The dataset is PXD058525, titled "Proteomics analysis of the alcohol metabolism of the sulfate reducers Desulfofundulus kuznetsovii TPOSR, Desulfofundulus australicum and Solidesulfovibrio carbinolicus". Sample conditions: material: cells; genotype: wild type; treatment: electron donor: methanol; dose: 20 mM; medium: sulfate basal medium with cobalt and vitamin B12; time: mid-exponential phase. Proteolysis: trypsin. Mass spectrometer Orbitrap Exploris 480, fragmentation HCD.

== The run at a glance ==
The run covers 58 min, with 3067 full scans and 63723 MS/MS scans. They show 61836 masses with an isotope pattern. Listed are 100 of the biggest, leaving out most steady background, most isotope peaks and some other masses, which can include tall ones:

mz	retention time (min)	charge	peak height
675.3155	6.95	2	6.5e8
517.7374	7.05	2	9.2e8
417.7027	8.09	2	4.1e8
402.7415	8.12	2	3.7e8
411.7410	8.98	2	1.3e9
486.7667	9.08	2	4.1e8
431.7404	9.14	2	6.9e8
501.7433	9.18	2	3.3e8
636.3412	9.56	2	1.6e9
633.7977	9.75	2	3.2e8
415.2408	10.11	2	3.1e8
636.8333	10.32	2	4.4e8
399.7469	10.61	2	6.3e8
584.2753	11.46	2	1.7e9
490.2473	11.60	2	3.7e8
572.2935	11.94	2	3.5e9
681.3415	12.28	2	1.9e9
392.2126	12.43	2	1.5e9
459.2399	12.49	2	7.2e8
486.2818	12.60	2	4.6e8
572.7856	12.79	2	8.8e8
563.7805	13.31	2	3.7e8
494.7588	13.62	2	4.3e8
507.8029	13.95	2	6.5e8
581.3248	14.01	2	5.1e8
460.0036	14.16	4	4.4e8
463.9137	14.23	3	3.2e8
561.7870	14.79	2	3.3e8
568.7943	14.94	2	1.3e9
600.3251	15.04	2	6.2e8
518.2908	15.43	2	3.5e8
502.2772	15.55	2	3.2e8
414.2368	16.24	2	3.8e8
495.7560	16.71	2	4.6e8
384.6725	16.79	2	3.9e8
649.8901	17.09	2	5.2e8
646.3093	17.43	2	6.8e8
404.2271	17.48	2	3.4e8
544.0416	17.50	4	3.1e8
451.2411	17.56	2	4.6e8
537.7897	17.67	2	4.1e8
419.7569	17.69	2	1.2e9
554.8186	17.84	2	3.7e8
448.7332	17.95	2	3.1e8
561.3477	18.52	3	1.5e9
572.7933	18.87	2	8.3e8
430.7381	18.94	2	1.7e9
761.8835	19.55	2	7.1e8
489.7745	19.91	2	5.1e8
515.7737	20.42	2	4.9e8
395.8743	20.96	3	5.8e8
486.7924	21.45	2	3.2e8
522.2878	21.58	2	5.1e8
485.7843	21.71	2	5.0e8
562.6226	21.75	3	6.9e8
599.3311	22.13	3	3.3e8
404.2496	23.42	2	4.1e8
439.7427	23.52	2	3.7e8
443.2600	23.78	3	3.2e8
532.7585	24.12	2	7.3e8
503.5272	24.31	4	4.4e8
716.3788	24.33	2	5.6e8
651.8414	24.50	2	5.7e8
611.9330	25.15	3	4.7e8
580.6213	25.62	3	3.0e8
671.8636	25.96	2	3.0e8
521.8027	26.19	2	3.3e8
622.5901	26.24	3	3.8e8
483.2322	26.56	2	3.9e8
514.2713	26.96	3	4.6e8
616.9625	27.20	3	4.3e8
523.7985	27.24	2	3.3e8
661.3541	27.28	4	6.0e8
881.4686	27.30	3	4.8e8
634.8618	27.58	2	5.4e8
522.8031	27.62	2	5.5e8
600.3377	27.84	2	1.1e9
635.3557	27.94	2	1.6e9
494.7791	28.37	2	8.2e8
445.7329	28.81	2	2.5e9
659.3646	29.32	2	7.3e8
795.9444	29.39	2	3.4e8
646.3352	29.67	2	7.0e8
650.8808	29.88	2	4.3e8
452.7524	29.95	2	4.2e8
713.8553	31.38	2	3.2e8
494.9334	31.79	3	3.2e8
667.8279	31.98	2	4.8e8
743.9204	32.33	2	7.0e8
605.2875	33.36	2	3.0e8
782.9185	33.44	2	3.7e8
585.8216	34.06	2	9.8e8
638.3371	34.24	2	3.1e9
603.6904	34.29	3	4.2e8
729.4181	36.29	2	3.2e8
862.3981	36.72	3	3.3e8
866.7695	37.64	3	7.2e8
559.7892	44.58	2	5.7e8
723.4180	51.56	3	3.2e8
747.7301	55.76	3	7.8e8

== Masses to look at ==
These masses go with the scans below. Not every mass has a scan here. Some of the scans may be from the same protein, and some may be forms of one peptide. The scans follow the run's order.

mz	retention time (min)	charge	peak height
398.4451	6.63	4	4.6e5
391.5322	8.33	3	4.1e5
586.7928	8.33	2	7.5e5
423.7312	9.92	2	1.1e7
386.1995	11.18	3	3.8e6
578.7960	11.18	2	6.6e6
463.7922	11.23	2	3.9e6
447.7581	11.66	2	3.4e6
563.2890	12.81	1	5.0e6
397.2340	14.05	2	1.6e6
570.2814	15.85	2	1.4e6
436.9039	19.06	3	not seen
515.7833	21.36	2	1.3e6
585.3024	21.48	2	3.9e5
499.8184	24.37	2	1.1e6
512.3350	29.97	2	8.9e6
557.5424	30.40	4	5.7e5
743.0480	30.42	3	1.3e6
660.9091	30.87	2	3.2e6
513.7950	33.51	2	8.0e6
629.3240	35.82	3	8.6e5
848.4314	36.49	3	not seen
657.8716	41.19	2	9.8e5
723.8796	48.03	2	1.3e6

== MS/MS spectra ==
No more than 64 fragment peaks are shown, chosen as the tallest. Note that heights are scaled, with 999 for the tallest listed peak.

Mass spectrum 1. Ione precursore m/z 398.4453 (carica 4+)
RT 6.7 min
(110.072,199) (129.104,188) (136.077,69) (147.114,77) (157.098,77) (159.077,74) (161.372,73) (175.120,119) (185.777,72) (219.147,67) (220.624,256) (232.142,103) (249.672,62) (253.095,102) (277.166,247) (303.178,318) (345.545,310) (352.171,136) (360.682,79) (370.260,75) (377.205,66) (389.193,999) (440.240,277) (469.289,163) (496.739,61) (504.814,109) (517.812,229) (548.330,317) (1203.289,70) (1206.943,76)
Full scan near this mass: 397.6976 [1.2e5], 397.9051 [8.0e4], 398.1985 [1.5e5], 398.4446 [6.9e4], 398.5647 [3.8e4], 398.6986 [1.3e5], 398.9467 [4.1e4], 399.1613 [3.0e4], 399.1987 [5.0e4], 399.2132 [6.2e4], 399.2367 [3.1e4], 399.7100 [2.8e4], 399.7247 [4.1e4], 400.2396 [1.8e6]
Potential peptides: none found

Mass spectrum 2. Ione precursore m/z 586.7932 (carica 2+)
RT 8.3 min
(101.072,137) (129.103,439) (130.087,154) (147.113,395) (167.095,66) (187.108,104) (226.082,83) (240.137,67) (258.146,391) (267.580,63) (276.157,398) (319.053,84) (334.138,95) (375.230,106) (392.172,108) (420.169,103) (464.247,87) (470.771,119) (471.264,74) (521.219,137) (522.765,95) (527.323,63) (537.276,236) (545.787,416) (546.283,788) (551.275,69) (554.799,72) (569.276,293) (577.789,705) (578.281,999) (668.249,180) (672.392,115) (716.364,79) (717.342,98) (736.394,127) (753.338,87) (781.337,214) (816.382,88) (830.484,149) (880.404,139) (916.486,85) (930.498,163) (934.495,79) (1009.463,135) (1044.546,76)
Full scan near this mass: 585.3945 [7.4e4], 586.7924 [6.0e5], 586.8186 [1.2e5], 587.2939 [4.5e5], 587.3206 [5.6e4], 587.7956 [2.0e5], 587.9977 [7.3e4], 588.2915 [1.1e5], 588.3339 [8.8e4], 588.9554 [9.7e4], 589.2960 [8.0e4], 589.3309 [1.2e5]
Potential peptides:
1) QNGHTM[Oxidation]LVEK (prob. 0.99)
Fragment assignments:
147.113,y1
276.157,y2
375.230,y3
736.394,y6
522.765,y9(2+)
129.103,y1-H2O
130.087,y1-NH3
258.146,y2-H2O
226.082,b2-NH3
420.169,b4-NH3
521.219,b5-NH3
668.249,b6-NH3
334.138,b6-H2O(2+)
781.337,b7-NH3
880.404,b8-NH3
1009.463,b9-NH3
101.072,a1
554.799,precursor-CH4SO(2+)
577.789,precursor-H2O(2+)
578.281,precursor-NH3(2+)

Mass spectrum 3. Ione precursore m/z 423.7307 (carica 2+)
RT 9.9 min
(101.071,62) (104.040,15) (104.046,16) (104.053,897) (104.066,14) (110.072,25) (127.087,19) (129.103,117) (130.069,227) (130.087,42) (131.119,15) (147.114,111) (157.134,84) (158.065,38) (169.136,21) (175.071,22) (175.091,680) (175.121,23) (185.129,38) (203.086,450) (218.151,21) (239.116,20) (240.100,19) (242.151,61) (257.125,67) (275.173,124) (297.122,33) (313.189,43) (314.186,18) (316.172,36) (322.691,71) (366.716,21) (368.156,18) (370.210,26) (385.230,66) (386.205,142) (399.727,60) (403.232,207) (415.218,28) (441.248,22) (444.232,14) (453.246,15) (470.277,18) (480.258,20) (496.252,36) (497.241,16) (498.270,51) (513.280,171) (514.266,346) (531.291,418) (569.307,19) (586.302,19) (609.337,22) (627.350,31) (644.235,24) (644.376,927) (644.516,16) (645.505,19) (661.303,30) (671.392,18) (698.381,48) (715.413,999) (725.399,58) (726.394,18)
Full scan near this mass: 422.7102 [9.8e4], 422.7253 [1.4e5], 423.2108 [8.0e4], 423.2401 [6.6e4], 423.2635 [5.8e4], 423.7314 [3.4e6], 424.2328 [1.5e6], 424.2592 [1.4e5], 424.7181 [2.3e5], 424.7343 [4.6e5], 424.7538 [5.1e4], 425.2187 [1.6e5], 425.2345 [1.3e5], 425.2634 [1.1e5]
Potential peptides:
1) MAIQQGAK (prob. 0.99)
Fragment assignments:
147.114,y1
218.151,y2
275.173,y3
403.232,y4
531.291,y5
644.376,y6
322.691,y6(2+)
715.413,y7
203.086,b2
316.172,b3
444.232,b4
129.103,y1-H2O
130.087,y1-NH3
386.205,y4-NH3
514.266,y5-NH3
627.350,y6-NH3
698.381,y7-NH3
175.091,a2
415.218,precursor-NH3(2+)
157.134,int(AI-CO)
185.129,int(AI)
242.151,int(IQ)
257.125,int(QQ)
313.189,int(AIQ)
370.210,int(IQQ)
441.248,int(AIQQ)
101.071,immonium Q
104.053,immonium M

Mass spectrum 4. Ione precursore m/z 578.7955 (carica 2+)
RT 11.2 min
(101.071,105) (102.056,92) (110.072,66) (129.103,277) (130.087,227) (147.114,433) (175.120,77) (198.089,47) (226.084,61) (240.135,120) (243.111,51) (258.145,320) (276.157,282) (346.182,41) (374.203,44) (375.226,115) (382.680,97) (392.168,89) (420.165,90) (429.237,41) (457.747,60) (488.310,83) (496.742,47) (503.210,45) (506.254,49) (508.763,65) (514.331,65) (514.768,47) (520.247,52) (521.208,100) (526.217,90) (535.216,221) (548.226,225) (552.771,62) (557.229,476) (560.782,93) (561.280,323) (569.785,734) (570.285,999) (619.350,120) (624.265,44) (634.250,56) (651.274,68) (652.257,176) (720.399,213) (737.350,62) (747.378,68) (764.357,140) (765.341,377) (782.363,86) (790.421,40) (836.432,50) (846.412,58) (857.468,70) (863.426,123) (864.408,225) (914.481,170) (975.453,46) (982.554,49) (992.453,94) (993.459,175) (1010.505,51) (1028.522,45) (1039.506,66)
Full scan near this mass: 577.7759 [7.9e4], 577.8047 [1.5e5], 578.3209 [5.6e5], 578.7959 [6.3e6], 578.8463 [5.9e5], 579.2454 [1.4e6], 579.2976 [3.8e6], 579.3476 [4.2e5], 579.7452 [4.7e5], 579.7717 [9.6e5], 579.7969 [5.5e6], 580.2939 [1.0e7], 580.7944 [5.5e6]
Compared with scan 2, this peptide measures about 16.00 Da lighter. Shared peaks include that scan's y1, y2 and y3. Moved by the same mass, divided by the ion's charge: scan 2's y6 to 720.399, y9(2+) to 514.768.
Potential peptides:
1) QNGHTMLVEK (prob. 0.99)
Fragment assignments:
147.114,y1
276.157,y2
375.226,y3
488.310,y4
619.350,y5
720.399,y6
857.468,y7
429.237,y7(2+)
914.481,y8
457.747,y8(2+)
1028.522,y9
514.768,y9(2+)
243.111,b2
782.363,b7
129.103,y1-H2O
130.087,y1-NH3
258.145,y2-H2O
1010.505,y9-H2O
506.254,y9-NH3(2+)
226.084,b2-NH3
420.165,b4-NH3
521.208,b5-NH3
651.274,b6-H2O
652.257,b6-NH3
764.357,b7-H2O
765.341,b7-NH3
382.680,b7-H2O(2+)
863.426,b8-H2O
864.408,b8-NH3
993.459,b9-NH3
496.742,b9-H2O(2+)
101.071,a1
569.785,precursor-H2O(2+)
570.285,precursor-NH3(2+)
346.182,int(TML)
102.056,immonium E
110.072,immonium H

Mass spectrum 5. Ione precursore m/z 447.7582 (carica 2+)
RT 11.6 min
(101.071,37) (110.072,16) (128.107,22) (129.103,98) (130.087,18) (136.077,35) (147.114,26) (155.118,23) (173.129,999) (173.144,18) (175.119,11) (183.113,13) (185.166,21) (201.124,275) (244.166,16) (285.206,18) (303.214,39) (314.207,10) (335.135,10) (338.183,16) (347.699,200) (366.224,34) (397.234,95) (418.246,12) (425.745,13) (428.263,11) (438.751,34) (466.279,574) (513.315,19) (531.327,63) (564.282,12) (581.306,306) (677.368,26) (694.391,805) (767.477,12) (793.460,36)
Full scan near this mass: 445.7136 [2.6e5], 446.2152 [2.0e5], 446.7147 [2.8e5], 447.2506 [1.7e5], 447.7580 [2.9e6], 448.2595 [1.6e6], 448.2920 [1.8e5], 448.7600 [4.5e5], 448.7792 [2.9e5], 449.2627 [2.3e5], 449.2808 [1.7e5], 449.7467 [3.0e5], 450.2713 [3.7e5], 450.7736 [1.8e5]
Potential peptides:
1) TVIDKRY (prob. 0.99)
Fragment assignments:
338.183,y2
466.279,y3
581.306,y4
694.391,y5
347.699,y5(2+)
793.460,y6
397.234,y6(2+)
201.124,b2
314.207,b3
564.282,y4-NH3
677.368,y5-NH3
183.113,b2-H2O
173.129,a2
438.751,precursor-H2O(2+)
285.206,int(KR)
513.315,int(IDKR)
136.077,immonium Y

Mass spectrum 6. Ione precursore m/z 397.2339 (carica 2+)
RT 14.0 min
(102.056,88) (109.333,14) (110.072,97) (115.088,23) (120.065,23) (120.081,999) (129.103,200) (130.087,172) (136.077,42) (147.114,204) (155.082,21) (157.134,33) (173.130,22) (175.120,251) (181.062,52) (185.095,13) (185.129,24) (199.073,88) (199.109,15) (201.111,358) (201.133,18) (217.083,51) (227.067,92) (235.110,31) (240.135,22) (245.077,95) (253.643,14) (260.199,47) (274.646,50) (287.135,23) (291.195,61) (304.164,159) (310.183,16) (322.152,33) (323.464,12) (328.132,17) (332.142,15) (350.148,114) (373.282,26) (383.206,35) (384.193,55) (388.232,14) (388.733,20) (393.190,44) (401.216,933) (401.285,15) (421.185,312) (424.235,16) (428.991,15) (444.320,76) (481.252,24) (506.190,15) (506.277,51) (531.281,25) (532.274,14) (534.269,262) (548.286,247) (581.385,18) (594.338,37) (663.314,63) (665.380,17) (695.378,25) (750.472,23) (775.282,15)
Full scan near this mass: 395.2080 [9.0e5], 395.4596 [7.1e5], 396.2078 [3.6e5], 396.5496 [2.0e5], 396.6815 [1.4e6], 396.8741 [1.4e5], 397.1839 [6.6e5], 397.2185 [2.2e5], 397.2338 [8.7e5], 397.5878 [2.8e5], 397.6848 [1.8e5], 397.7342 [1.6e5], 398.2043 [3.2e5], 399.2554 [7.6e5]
Potential peptides:
1) [Gln->pyro-Glu]-QTHALIK (prob. 0.99)
Fragment assignments:
147.114,y1
260.199,y2
373.282,y3
444.320,y4
581.385,y5
291.195,y5(2+)
350.148,b3
421.185,b4
534.269,b5
129.103,y1-H2O
130.087,y1-NH3
185.095,a2
322.152,a3
393.190,a4
506.277,a5
388.232,precursor-H2O(2+)
110.072,immonium H

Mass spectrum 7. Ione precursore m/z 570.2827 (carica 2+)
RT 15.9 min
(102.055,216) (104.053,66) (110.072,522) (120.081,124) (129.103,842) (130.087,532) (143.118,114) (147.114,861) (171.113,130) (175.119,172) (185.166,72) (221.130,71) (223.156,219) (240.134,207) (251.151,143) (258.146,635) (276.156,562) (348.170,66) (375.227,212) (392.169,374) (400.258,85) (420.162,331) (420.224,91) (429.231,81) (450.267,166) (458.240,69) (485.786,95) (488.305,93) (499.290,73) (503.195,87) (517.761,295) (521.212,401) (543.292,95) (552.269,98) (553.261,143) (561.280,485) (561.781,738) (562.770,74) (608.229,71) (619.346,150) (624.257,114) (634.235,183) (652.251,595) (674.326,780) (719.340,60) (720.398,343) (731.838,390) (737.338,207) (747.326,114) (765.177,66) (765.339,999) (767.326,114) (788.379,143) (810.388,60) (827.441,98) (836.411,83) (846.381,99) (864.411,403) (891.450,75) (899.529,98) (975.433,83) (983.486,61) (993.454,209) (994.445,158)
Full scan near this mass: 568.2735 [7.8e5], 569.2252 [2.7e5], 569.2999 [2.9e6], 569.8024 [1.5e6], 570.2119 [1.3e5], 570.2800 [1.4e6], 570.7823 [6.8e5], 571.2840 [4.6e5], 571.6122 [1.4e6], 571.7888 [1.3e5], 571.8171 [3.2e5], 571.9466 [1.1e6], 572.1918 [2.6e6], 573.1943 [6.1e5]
Compared with scan 4, this peptide measures about 17.03 Da lighter. Recurring here: scan 4's y1, y2, y3, y4, y5, y6 and y7(2+). Moved by the same mass: scan 4's b7 to 765.339.
Potential peptides:
1) [Gln->pyro-Glu]-QNGHTMLVEK (prob. 0.99)
Fragment assignments:
147.114,y1
276.156,y2
375.227,y3
488.305,y4
619.346,y5
720.398,y6
429.231,y7(2+)
420.162,b4
521.212,b5
652.251,b6
765.339,b7
864.411,b8
993.454,b9
129.103,y1-H2O
130.087,y1-NH3
258.146,y2-H2O
420.224,y7-H2O(2+)
503.195,b5-H2O
634.235,b6-H2O
747.326,b7-H2O
846.381,b8-H2O
975.433,b9-H2O
392.169,a4
624.257,a6
737.338,a7
836.411,a8
561.280,precursor-H2O(2+)
102.055,immonium E
104.053,immonium M
110.072,immonium H

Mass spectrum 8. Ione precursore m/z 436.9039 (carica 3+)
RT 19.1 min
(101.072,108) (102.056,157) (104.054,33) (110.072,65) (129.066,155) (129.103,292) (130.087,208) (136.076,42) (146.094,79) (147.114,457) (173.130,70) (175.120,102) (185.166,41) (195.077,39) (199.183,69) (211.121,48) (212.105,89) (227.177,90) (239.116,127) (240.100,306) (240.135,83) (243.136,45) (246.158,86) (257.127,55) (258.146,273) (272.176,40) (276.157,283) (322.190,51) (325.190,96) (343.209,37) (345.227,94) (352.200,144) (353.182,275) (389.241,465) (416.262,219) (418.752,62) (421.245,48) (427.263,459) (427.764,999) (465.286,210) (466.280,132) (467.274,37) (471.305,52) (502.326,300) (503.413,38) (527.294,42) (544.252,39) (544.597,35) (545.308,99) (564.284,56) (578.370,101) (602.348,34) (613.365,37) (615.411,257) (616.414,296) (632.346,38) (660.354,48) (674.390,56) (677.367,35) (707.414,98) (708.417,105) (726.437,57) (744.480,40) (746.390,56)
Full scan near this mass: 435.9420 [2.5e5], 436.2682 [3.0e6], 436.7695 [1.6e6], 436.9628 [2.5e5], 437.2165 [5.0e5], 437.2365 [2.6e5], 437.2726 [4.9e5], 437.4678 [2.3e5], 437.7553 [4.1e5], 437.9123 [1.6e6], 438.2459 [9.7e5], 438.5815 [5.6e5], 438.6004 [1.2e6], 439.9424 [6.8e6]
Potential peptides:
1) LTHPDLSEAVAR (prob. 0.90)
Fragment assignments:
175.120,y1
246.158,y2
345.227,y3
416.262,y4
545.308,y5
632.346,y6
352.200,b3
564.284,b5
677.367,b6
527.294,y5-H2O
746.390,b7-H2O
102.056,immonium E
110.072,immonium H

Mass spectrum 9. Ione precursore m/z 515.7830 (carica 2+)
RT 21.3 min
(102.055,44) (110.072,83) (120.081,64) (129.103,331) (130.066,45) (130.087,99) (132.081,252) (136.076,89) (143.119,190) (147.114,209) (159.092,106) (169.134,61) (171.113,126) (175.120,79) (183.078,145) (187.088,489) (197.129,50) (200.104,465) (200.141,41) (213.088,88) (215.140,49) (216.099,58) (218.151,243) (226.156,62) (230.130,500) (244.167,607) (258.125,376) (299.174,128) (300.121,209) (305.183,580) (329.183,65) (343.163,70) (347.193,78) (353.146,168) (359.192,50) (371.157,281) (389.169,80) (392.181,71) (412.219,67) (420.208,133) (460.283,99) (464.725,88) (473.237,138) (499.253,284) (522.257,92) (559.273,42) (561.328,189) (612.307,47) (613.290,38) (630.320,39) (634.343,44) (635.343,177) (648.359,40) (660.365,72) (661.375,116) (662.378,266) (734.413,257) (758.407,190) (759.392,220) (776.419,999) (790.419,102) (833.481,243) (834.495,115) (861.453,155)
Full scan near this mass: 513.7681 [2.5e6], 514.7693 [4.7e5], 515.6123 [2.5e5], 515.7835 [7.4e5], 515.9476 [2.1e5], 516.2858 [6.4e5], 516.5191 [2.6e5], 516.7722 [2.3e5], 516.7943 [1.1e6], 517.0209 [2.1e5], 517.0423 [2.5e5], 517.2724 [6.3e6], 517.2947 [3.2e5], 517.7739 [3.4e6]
Potential peptides:
1) GLAETEAALR (prob. 0.60)
2) something unlisted (prob. 0.40)
Fragment assignments:
175.120,y1
660.365,y6
171.113,b2
143.119,a2
102.055,immonium E

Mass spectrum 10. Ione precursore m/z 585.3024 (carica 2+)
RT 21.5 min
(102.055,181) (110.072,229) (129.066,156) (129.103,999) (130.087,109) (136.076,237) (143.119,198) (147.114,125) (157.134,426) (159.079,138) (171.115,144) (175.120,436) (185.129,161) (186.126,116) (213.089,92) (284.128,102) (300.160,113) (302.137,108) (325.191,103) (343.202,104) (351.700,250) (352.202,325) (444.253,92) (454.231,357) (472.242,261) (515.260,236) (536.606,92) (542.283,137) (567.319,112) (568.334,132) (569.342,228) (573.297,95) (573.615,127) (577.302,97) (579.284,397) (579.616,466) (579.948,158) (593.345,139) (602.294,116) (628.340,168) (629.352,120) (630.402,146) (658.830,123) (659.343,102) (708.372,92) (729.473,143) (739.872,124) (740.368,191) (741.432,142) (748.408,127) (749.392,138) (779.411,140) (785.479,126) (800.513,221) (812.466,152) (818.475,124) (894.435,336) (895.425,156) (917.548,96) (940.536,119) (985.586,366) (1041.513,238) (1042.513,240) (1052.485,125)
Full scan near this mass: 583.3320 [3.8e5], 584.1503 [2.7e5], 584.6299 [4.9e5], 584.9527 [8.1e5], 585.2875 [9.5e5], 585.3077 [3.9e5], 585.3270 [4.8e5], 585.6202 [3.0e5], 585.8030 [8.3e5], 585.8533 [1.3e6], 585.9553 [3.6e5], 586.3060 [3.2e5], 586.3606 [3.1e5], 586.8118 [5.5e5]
Potential peptides:
1) KFDADAYIAR (prob. 0.90)
Fragment assignments:
175.120,y1
593.345,y5
708.372,y6
779.411,y7
894.435,y8
1041.513,y9
136.076,immonium Y
1042.513,y9 13C

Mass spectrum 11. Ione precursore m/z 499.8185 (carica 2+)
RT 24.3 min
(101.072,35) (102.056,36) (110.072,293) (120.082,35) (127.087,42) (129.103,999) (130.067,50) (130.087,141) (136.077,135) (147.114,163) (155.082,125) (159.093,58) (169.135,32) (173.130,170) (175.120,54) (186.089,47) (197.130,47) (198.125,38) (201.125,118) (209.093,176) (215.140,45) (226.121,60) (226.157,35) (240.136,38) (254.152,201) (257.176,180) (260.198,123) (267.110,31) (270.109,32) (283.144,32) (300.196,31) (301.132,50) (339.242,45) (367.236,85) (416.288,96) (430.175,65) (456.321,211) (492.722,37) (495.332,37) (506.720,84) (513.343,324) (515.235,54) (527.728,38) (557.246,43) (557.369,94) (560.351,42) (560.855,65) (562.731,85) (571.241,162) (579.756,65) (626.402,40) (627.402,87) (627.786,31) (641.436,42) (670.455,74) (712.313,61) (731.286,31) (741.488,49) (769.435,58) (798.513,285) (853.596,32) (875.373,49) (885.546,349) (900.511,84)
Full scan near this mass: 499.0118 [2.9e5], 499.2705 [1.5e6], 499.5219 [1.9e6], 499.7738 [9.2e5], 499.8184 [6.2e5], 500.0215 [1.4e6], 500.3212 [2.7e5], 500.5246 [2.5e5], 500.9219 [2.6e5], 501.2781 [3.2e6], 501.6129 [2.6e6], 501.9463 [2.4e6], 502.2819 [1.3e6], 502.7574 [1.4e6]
Potential peptides:
1) ISGALTPVLK (prob. 0.99)
Fragment assignments:
147.114,y1
260.198,y2
456.321,y4
557.369,y5
670.455,y6
741.488,y7
798.513,y8
885.546,y9
201.125,b2
129.103,y1-H2O
130.087,y1-NH3
240.136,b3-H2O
173.130,a2

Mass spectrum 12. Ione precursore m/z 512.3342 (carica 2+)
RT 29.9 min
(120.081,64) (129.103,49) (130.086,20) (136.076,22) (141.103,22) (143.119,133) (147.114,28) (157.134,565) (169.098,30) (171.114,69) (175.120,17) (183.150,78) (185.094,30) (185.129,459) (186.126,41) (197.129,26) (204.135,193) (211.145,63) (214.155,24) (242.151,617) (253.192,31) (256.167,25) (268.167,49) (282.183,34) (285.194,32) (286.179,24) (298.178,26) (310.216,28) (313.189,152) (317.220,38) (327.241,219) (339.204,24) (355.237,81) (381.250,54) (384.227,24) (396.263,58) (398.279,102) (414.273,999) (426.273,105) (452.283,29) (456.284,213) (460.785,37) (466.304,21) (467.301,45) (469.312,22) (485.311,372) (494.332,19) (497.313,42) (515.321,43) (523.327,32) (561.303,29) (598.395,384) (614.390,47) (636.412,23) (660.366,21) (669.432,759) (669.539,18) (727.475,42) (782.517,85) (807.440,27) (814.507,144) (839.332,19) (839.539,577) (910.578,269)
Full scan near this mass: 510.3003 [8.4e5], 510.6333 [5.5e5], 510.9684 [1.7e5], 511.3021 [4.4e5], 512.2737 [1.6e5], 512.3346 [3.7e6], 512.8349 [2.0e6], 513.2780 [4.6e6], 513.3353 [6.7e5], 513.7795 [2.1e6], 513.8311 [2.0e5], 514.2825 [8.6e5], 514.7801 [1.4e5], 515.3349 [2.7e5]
Potential peptides:
1) LAGLALAPIGK (prob. 0.99)
Fragment assignments:
147.114,y1
204.135,y2
317.220,y3
414.273,y4
485.311,y5
598.395,y6
669.432,y7
782.517,y8
839.539,y9
910.578,y10
185.129,b2
242.151,b3
355.237,b4
426.273,b5
129.103,y1-H2O
130.086,y1-NH3
186.126,y2-H2O
396.263,y4-H2O
157.134,a2
214.155,a3
327.241,a4
398.279,a5
141.103,int(AP-CO)
143.119,int(GL-CO)
169.098,int(AP)
171.114,int(GL)
183.150,int(PI-CO)
211.145,int(PI)
256.167,int(ALA)
268.167,int(PIG)
282.183,int(LAP)
313.189,int(AGLA)
339.204,int(APIG)

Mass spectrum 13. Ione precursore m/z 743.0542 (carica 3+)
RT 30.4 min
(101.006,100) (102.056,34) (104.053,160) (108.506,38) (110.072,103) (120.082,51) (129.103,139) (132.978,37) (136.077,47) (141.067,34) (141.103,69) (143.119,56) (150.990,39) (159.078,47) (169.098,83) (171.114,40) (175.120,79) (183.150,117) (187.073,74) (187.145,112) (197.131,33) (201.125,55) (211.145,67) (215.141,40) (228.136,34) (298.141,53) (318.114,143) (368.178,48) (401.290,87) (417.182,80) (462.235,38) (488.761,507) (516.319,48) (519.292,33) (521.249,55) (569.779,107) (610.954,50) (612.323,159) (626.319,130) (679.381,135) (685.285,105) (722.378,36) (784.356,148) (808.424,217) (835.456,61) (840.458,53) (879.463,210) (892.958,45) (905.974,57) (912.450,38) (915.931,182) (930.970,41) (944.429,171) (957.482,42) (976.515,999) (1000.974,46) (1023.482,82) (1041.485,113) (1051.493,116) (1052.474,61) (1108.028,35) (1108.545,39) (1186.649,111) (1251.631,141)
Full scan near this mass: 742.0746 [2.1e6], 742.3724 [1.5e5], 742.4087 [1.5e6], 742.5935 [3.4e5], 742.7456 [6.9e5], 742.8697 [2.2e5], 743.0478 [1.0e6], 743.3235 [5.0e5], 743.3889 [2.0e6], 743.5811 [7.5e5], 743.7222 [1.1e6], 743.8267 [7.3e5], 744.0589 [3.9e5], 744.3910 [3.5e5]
Potential peptides:
1) ADMVMHVKEPLPAEYDLIR (prob. 0.99)
Fragment assignments:
175.120,y1
401.290,y3
516.319,y4
679.381,y5
808.424,y6
879.463,y7
976.515,y8
488.761,y8(2+)
1186.649,y10
840.458,y14(2+)
187.073,b2
318.114,b3
417.182,b4
685.285,b6
784.356,b7
912.450,b8
1041.485,b9
521.249,b9(2+)
569.779,b10(2+)
1251.631,b11
626.319,b11(2+)
1023.482,b9-H2O
159.078,a2
141.103,int(PA-CO)
169.098,int(PA)
183.150,int(PL-CO)
211.145,int(PL)
298.141,int(PAE)
368.178,int(VMH)
102.056,immonium E
104.053,immonium M
110.072,immonium H
136.077,immonium Y

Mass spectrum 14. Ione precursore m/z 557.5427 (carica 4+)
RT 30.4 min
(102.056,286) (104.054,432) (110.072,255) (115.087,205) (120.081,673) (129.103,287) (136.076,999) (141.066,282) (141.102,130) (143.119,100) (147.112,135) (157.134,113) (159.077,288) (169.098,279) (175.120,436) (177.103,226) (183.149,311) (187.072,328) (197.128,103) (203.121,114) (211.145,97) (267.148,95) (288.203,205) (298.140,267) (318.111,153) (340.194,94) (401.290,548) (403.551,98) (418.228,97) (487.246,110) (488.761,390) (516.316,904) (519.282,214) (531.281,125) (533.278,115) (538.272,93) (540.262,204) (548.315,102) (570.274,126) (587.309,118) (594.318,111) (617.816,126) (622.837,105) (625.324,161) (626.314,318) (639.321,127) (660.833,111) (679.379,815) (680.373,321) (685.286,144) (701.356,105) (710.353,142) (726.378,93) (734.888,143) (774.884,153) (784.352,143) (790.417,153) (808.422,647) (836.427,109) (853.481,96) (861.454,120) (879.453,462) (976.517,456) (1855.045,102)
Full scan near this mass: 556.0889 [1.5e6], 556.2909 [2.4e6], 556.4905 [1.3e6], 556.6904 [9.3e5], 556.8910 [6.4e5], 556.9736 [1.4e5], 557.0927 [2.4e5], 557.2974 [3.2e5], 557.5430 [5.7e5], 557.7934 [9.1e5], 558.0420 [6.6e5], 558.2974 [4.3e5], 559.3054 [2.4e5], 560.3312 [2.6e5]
The same neutral mass as scan 13, in a different charge state and at about the same time. The peaks in common include that scan's y1, y3, y4, y5, y6, y7, y8 and y8(2+).
Potential peptides:
1) ADMVMHVKEPLPAEYDLIR (prob. 0.99)
Fragment assignments:
175.120,y1
288.203,y2
401.290,y3
516.316,y4
679.379,y5
340.194,y5(2+)
808.422,y6
879.453,y7
976.517,y8
488.761,y8(2+)
187.072,b2
318.111,b3
685.286,b6
784.352,b7
626.314,b11(2+)
710.353,b13(2+)
774.884,b14(2+)
790.417,y6-H2O
861.454,y7-H2O
701.356,b13-H2O(2+)
159.077,a2
141.102,int(PA-CO)
169.098,int(PA)
183.149,int(PL-CO)
211.145,int(PL)
298.140,int(PAE)
102.056,immonium E
104.054,immonium M
110.072,immonium H
136.076,immonium Y

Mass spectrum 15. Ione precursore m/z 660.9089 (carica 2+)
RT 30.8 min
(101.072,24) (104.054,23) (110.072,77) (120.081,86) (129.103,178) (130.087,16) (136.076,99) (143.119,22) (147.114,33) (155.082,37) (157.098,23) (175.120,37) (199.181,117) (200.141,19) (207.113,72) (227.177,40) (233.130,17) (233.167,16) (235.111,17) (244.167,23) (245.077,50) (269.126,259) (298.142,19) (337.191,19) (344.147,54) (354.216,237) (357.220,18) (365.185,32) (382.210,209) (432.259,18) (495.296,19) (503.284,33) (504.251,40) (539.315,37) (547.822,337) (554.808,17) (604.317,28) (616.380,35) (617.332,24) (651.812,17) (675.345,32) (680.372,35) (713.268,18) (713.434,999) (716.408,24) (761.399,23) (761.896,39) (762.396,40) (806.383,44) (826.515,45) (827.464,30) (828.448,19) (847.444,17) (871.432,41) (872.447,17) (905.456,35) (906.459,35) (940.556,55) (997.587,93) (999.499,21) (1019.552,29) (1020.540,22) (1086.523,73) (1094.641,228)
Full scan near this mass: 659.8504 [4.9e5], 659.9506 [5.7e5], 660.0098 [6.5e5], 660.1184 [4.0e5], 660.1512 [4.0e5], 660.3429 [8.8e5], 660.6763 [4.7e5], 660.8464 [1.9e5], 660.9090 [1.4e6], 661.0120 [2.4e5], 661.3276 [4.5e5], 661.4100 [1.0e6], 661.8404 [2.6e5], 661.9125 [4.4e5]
Potential peptides:
1) LLPGNIPIAAVSR (prob. 0.99)
Fragment assignments:
175.120,y1
432.259,y4
616.380,y6
713.434,y7
357.220,y7(2+)
826.515,y8
940.556,y9
997.587,y10
1094.641,y11
547.822,y11(2+)
227.177,b2
495.296,b5
539.315,y11-NH3(2+)
199.181,a2
155.082,int(PG)
269.126,int(PGN)
382.210,int(LPGN)
Another precursor seems to contribute: EDVIPYDKLVMATGSSPR, charge 3, m/z 660.01; its peaks: b2 245.077, b3 344.147, y7 675.345, y8 806.383, y9 905.456

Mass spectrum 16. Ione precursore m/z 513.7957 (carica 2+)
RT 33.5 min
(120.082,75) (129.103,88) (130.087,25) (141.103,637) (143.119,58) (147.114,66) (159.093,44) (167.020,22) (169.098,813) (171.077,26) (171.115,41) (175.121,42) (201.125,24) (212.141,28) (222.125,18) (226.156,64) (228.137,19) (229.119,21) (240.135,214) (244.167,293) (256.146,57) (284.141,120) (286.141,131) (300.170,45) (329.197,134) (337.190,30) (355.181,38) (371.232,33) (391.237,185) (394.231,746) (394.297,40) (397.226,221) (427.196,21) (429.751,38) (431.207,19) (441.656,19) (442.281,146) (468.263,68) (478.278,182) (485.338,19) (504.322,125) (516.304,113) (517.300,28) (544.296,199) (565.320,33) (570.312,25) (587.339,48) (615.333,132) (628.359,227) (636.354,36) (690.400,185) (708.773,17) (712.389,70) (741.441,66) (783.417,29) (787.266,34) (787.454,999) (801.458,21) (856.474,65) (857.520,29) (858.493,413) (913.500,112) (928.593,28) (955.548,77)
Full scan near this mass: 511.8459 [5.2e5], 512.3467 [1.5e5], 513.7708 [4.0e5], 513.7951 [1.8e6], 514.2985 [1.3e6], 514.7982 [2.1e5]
Potential peptides:
1) APAPWLFPK (prob. 0.99)
Fragment assignments:
147.114,y1
244.167,y2
391.237,y3
504.322,y4
690.400,y5
787.454,y6
394.231,y6(2+)
858.493,y7
429.751,y7(2+)
955.548,y8
478.278,y8(2+)
169.098,b2
240.135,b3
337.190,b4
636.354,b6
783.417,b7
129.103,y1-H2O
130.087,y1-NH3
226.156,y2-H2O
222.125,b3-H2O
141.103,a2
212.141,a3
256.146,int(PW-CO)
284.141,int(PW)
300.170,int(WL)
355.181,int(APW)
397.226,int(PWL)
468.263,int(APWL)
544.296,int(PWLF)
565.320,int(PAPWL)
712.389,int(PAPWLF)
120.082,immonium F
159.093,immonium W

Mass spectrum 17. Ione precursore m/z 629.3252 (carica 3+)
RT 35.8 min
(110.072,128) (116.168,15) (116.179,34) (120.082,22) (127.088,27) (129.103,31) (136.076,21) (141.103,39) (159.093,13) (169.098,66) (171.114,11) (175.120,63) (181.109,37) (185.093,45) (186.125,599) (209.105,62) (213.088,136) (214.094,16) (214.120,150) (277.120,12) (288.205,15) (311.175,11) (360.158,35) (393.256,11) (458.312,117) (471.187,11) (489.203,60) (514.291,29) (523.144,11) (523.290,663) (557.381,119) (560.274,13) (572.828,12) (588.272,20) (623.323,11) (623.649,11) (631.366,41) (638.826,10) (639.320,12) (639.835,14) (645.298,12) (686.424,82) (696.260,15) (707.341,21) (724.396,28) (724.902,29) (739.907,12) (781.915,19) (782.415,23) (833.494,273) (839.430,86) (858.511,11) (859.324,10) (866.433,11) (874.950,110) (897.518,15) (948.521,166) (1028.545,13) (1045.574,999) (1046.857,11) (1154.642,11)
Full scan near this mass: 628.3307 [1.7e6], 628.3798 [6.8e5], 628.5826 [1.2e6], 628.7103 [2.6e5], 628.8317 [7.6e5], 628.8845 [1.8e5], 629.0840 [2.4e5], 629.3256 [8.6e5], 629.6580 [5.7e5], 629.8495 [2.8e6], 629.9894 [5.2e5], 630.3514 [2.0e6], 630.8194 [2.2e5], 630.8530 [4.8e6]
Potential peptides:
1) HADDADAYLEELLVRR (prob. 0.90)
Fragment assignments:
175.120,y1
393.256,y6(2+)
631.366,y10(2+)
724.396,y12(2+)
781.915,y13(2+)
839.430,y14(2+)
874.950,y15(2+)
209.105,b2
696.260,b7
859.324,b8
897.518,y7-NH3
866.433,y15-NH3(2+)
181.109,a2
623.323,precursor-H2O(3+)
623.649,precursor-NH3(3+)
110.072,immonium H
136.076,immonium Y
724.902,y12(2+) 13C
782.415,y13(2+) 13C
Another precursor seems to contribute: NVPDFEVGLLR, charge 2, m/z 629.85; its peaks: b2 214.120, y2 288.205, b3 311.175, y4 458.312, y5 557.381, y6 686.424, y7 833.494, y8 948.521, y9 1045.574

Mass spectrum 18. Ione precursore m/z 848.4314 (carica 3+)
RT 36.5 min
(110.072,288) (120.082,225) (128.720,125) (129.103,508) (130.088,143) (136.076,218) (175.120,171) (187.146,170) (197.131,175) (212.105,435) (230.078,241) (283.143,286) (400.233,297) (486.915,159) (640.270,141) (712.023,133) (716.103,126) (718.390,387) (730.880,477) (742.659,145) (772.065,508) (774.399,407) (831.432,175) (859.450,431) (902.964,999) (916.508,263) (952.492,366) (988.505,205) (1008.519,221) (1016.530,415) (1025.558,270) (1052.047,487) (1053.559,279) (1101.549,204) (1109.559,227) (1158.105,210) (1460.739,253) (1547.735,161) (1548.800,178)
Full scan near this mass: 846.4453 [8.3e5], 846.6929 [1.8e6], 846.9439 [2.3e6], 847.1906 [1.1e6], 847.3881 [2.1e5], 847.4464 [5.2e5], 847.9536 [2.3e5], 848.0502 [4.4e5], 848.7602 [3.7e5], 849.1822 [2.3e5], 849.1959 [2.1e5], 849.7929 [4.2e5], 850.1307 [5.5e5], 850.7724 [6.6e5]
Potential peptides:
1) NDPNAGAVSGLSPYFHFGQLAPQR (prob. 0.90)
Fragment assignments:
175.120,y1
400.233,y3
916.508,y8
1053.559,y9
1460.739,y12
730.880,y12(2+)
774.399,y13(2+)
859.450,y15(2+)
902.964,y16(2+)
952.492,y17(2+)
1016.530,y19(2+)
1052.047,y20(2+)
772.065,y22(3+)
230.078,b2
640.270,b7
212.105,int(PN)
283.143,int(PNA)
110.072,immonium H
120.082,immonium F
136.076,immonium Y

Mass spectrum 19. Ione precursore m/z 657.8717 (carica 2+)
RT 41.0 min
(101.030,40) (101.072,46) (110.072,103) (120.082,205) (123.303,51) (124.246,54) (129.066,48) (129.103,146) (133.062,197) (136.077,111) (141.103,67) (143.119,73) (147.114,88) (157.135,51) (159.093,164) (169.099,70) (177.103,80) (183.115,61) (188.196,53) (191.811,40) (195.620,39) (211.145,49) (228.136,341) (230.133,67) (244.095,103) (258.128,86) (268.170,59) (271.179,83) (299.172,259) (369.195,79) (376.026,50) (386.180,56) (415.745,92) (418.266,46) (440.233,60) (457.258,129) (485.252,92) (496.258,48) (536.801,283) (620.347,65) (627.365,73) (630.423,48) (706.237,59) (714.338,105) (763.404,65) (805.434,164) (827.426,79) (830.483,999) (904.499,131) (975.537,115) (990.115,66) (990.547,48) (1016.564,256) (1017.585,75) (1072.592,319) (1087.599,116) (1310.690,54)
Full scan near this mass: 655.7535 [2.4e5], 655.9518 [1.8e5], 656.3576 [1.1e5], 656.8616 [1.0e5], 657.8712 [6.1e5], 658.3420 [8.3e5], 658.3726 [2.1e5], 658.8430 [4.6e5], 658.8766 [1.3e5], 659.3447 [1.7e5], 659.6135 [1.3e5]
Potential peptides:
1) AGVAWPLAMTLGK (prob. 0.99)
Fragment assignments:
147.114,y1
418.266,y4
620.347,y6
830.483,y8
415.745,y8(2+)
1016.564,y9
1087.599,y10
129.066,b2
228.136,b3
299.172,b4
485.252,b5
129.103,y1-H2O
101.072,a2
271.179,a4
457.258,a5
159.093,immonium W
Another precursor seems to contribute: DQPAVMEWLVK, charge 2, m/z 658.34; its peaks: b2 244.095, y6 805.434, y7 904.499, y8 975.537, y9 1072.592

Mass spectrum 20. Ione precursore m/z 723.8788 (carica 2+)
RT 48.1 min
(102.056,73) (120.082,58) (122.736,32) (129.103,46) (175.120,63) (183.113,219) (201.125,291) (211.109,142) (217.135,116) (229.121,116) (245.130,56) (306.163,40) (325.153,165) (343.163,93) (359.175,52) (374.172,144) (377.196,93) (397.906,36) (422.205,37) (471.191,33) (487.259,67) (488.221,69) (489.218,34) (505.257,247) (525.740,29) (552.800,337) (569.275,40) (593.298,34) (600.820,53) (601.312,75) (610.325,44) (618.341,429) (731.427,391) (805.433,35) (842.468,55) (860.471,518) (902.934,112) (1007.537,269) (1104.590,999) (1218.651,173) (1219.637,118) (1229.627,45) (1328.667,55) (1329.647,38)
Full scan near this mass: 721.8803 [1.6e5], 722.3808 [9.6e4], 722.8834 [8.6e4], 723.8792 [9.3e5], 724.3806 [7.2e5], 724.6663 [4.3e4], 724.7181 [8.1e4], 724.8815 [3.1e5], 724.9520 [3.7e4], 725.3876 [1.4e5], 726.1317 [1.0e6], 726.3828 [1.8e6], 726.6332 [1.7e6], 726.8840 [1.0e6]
Potential peptides:
1) EVNPFEIIQAMR (prob. 0.99)
Fragment assignments:
175.120,y1
306.163,y2
377.196,y3
505.257,y4
618.341,y5
731.427,y6
860.471,y7
1007.537,y8
1104.590,y9
552.800,y9(2+)
1218.651,y10
229.121,b2
343.163,b3
601.312,y5-NH3
842.468,y7-H2O
600.820,y10-H2O(2+)
211.109,b2-H2O
325.153,b3-H2O
422.205,b4-H2O
569.275,b5-H2O
102.056,a1
201.125,a2
217.135,int(PF-CO)
245.130,int(PF)
359.175,int(NPF)
374.172,int(PFE)
487.259,int(PFEI)
120.082,immonium F

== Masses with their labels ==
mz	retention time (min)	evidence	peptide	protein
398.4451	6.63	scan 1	not assigned	-
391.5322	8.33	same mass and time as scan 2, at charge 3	QNGHTM[Oxidation]LVEK	ald
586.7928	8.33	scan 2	QNGHTM[Oxidation]LVEK	ald
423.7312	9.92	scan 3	MAIQQGAK	ald
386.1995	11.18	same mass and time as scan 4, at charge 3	QNGHTMLVEK	ald
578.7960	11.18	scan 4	QNGHTMLVEK	ald
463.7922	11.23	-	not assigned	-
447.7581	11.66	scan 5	TVIDKRY	YccF domain-containing protein (A0A4P6I291)
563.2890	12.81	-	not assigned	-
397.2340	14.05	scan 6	[Gln->pyro-Glu]-QTHALIK	ald
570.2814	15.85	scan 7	[Gln->pyro-Glu]-QNGHTMLVEK	ald
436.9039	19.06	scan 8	LTHPDLSEAVAR	(Fe-S)-binding protein (A0A4P6I4A3)
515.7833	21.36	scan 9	GLAETEAALR (uncertain)	Deoxyribodipyrimidine photo-lyase (A0A4P6HPD4), if the peptide is right
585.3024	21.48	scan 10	KFDADAYIAR	Deoxyribodipyrimidine photo-lyase (A0A4P6HPD4)
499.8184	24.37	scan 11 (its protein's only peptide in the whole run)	ISGALTPVLK	TRAP-type C4-dicarboxylate transport system, substrate-binding protein (A0A1M6APT6) (rests on one peptide)
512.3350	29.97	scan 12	LAGLALAPIGK	YccF domain-containing protein (A0A4P6I291)
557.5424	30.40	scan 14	ADMVMHVKEPLPAEYDLIR	ald
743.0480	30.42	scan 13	ADMVMHVKEPLPAEYDLIR	ald
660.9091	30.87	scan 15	LLPGNIPIAAVSR	(Fe-S)-binding protein (A0A4P6I4A3)
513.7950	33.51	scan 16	APAPWLFPK	(Fe-S)-binding protein (A0A4P6I4A3)
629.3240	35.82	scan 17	HADDADAYLEELLVRR	Deoxyribodipyrimidine photo-lyase (A0A4P6HPD4)
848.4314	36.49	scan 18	NDPNAGAVSGLSPYFHFGQLAPQR	Deoxyribodipyrimidine photo-lyase (A0A4P6HPD4)
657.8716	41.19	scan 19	AGVAWPLAMTLGK	(Fe-S)-binding protein (A0A4P6I4A3)
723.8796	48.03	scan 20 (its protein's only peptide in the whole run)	EVNPFEIIQAMR	CoB--CoM heterodisulfide reductase subunit C (A0A1M5BTE5) (rests on one peptide)

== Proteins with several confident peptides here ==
- Scans 2, 3, 4, 6, 7, 13 and 14: 4 peptides of Alanine dehydrogenase (ald, A0A4P6HQC8, Solidesulfovibrio carbinolicus). These scans cover residues 28-37, 68-86, 103-109 and 140-147 of its 370 residues.
- Scans 5 and 12: 2 peptides of YccF domain-containing protein (C3Y92_12195, A0A4P6I291, Solidesulfovibrio carbinolicus). These scans cover residues 118-135 of its 135 residues.
- Scans 8, 15, 16 and 19: 4 peptides of (Fe-S)-binding protein (C3Y92_16725, A0A4P6I4A3, Solidesulfovibrio carbinolicus). These scans cover residues 114-139, 152-160 and 341-352 of its 395 residues.
- Scans 10, 17 and 18: 3 peptides of Deoxyribodipyrimidine photo-lyase (C3Y92_17630, A0A4P6HPD4, Solidesulfovibrio carbinolicus). These scans cover residues 243-266, 278-293 and 438-447 of its 449 residues. Scan 9 may belong here too.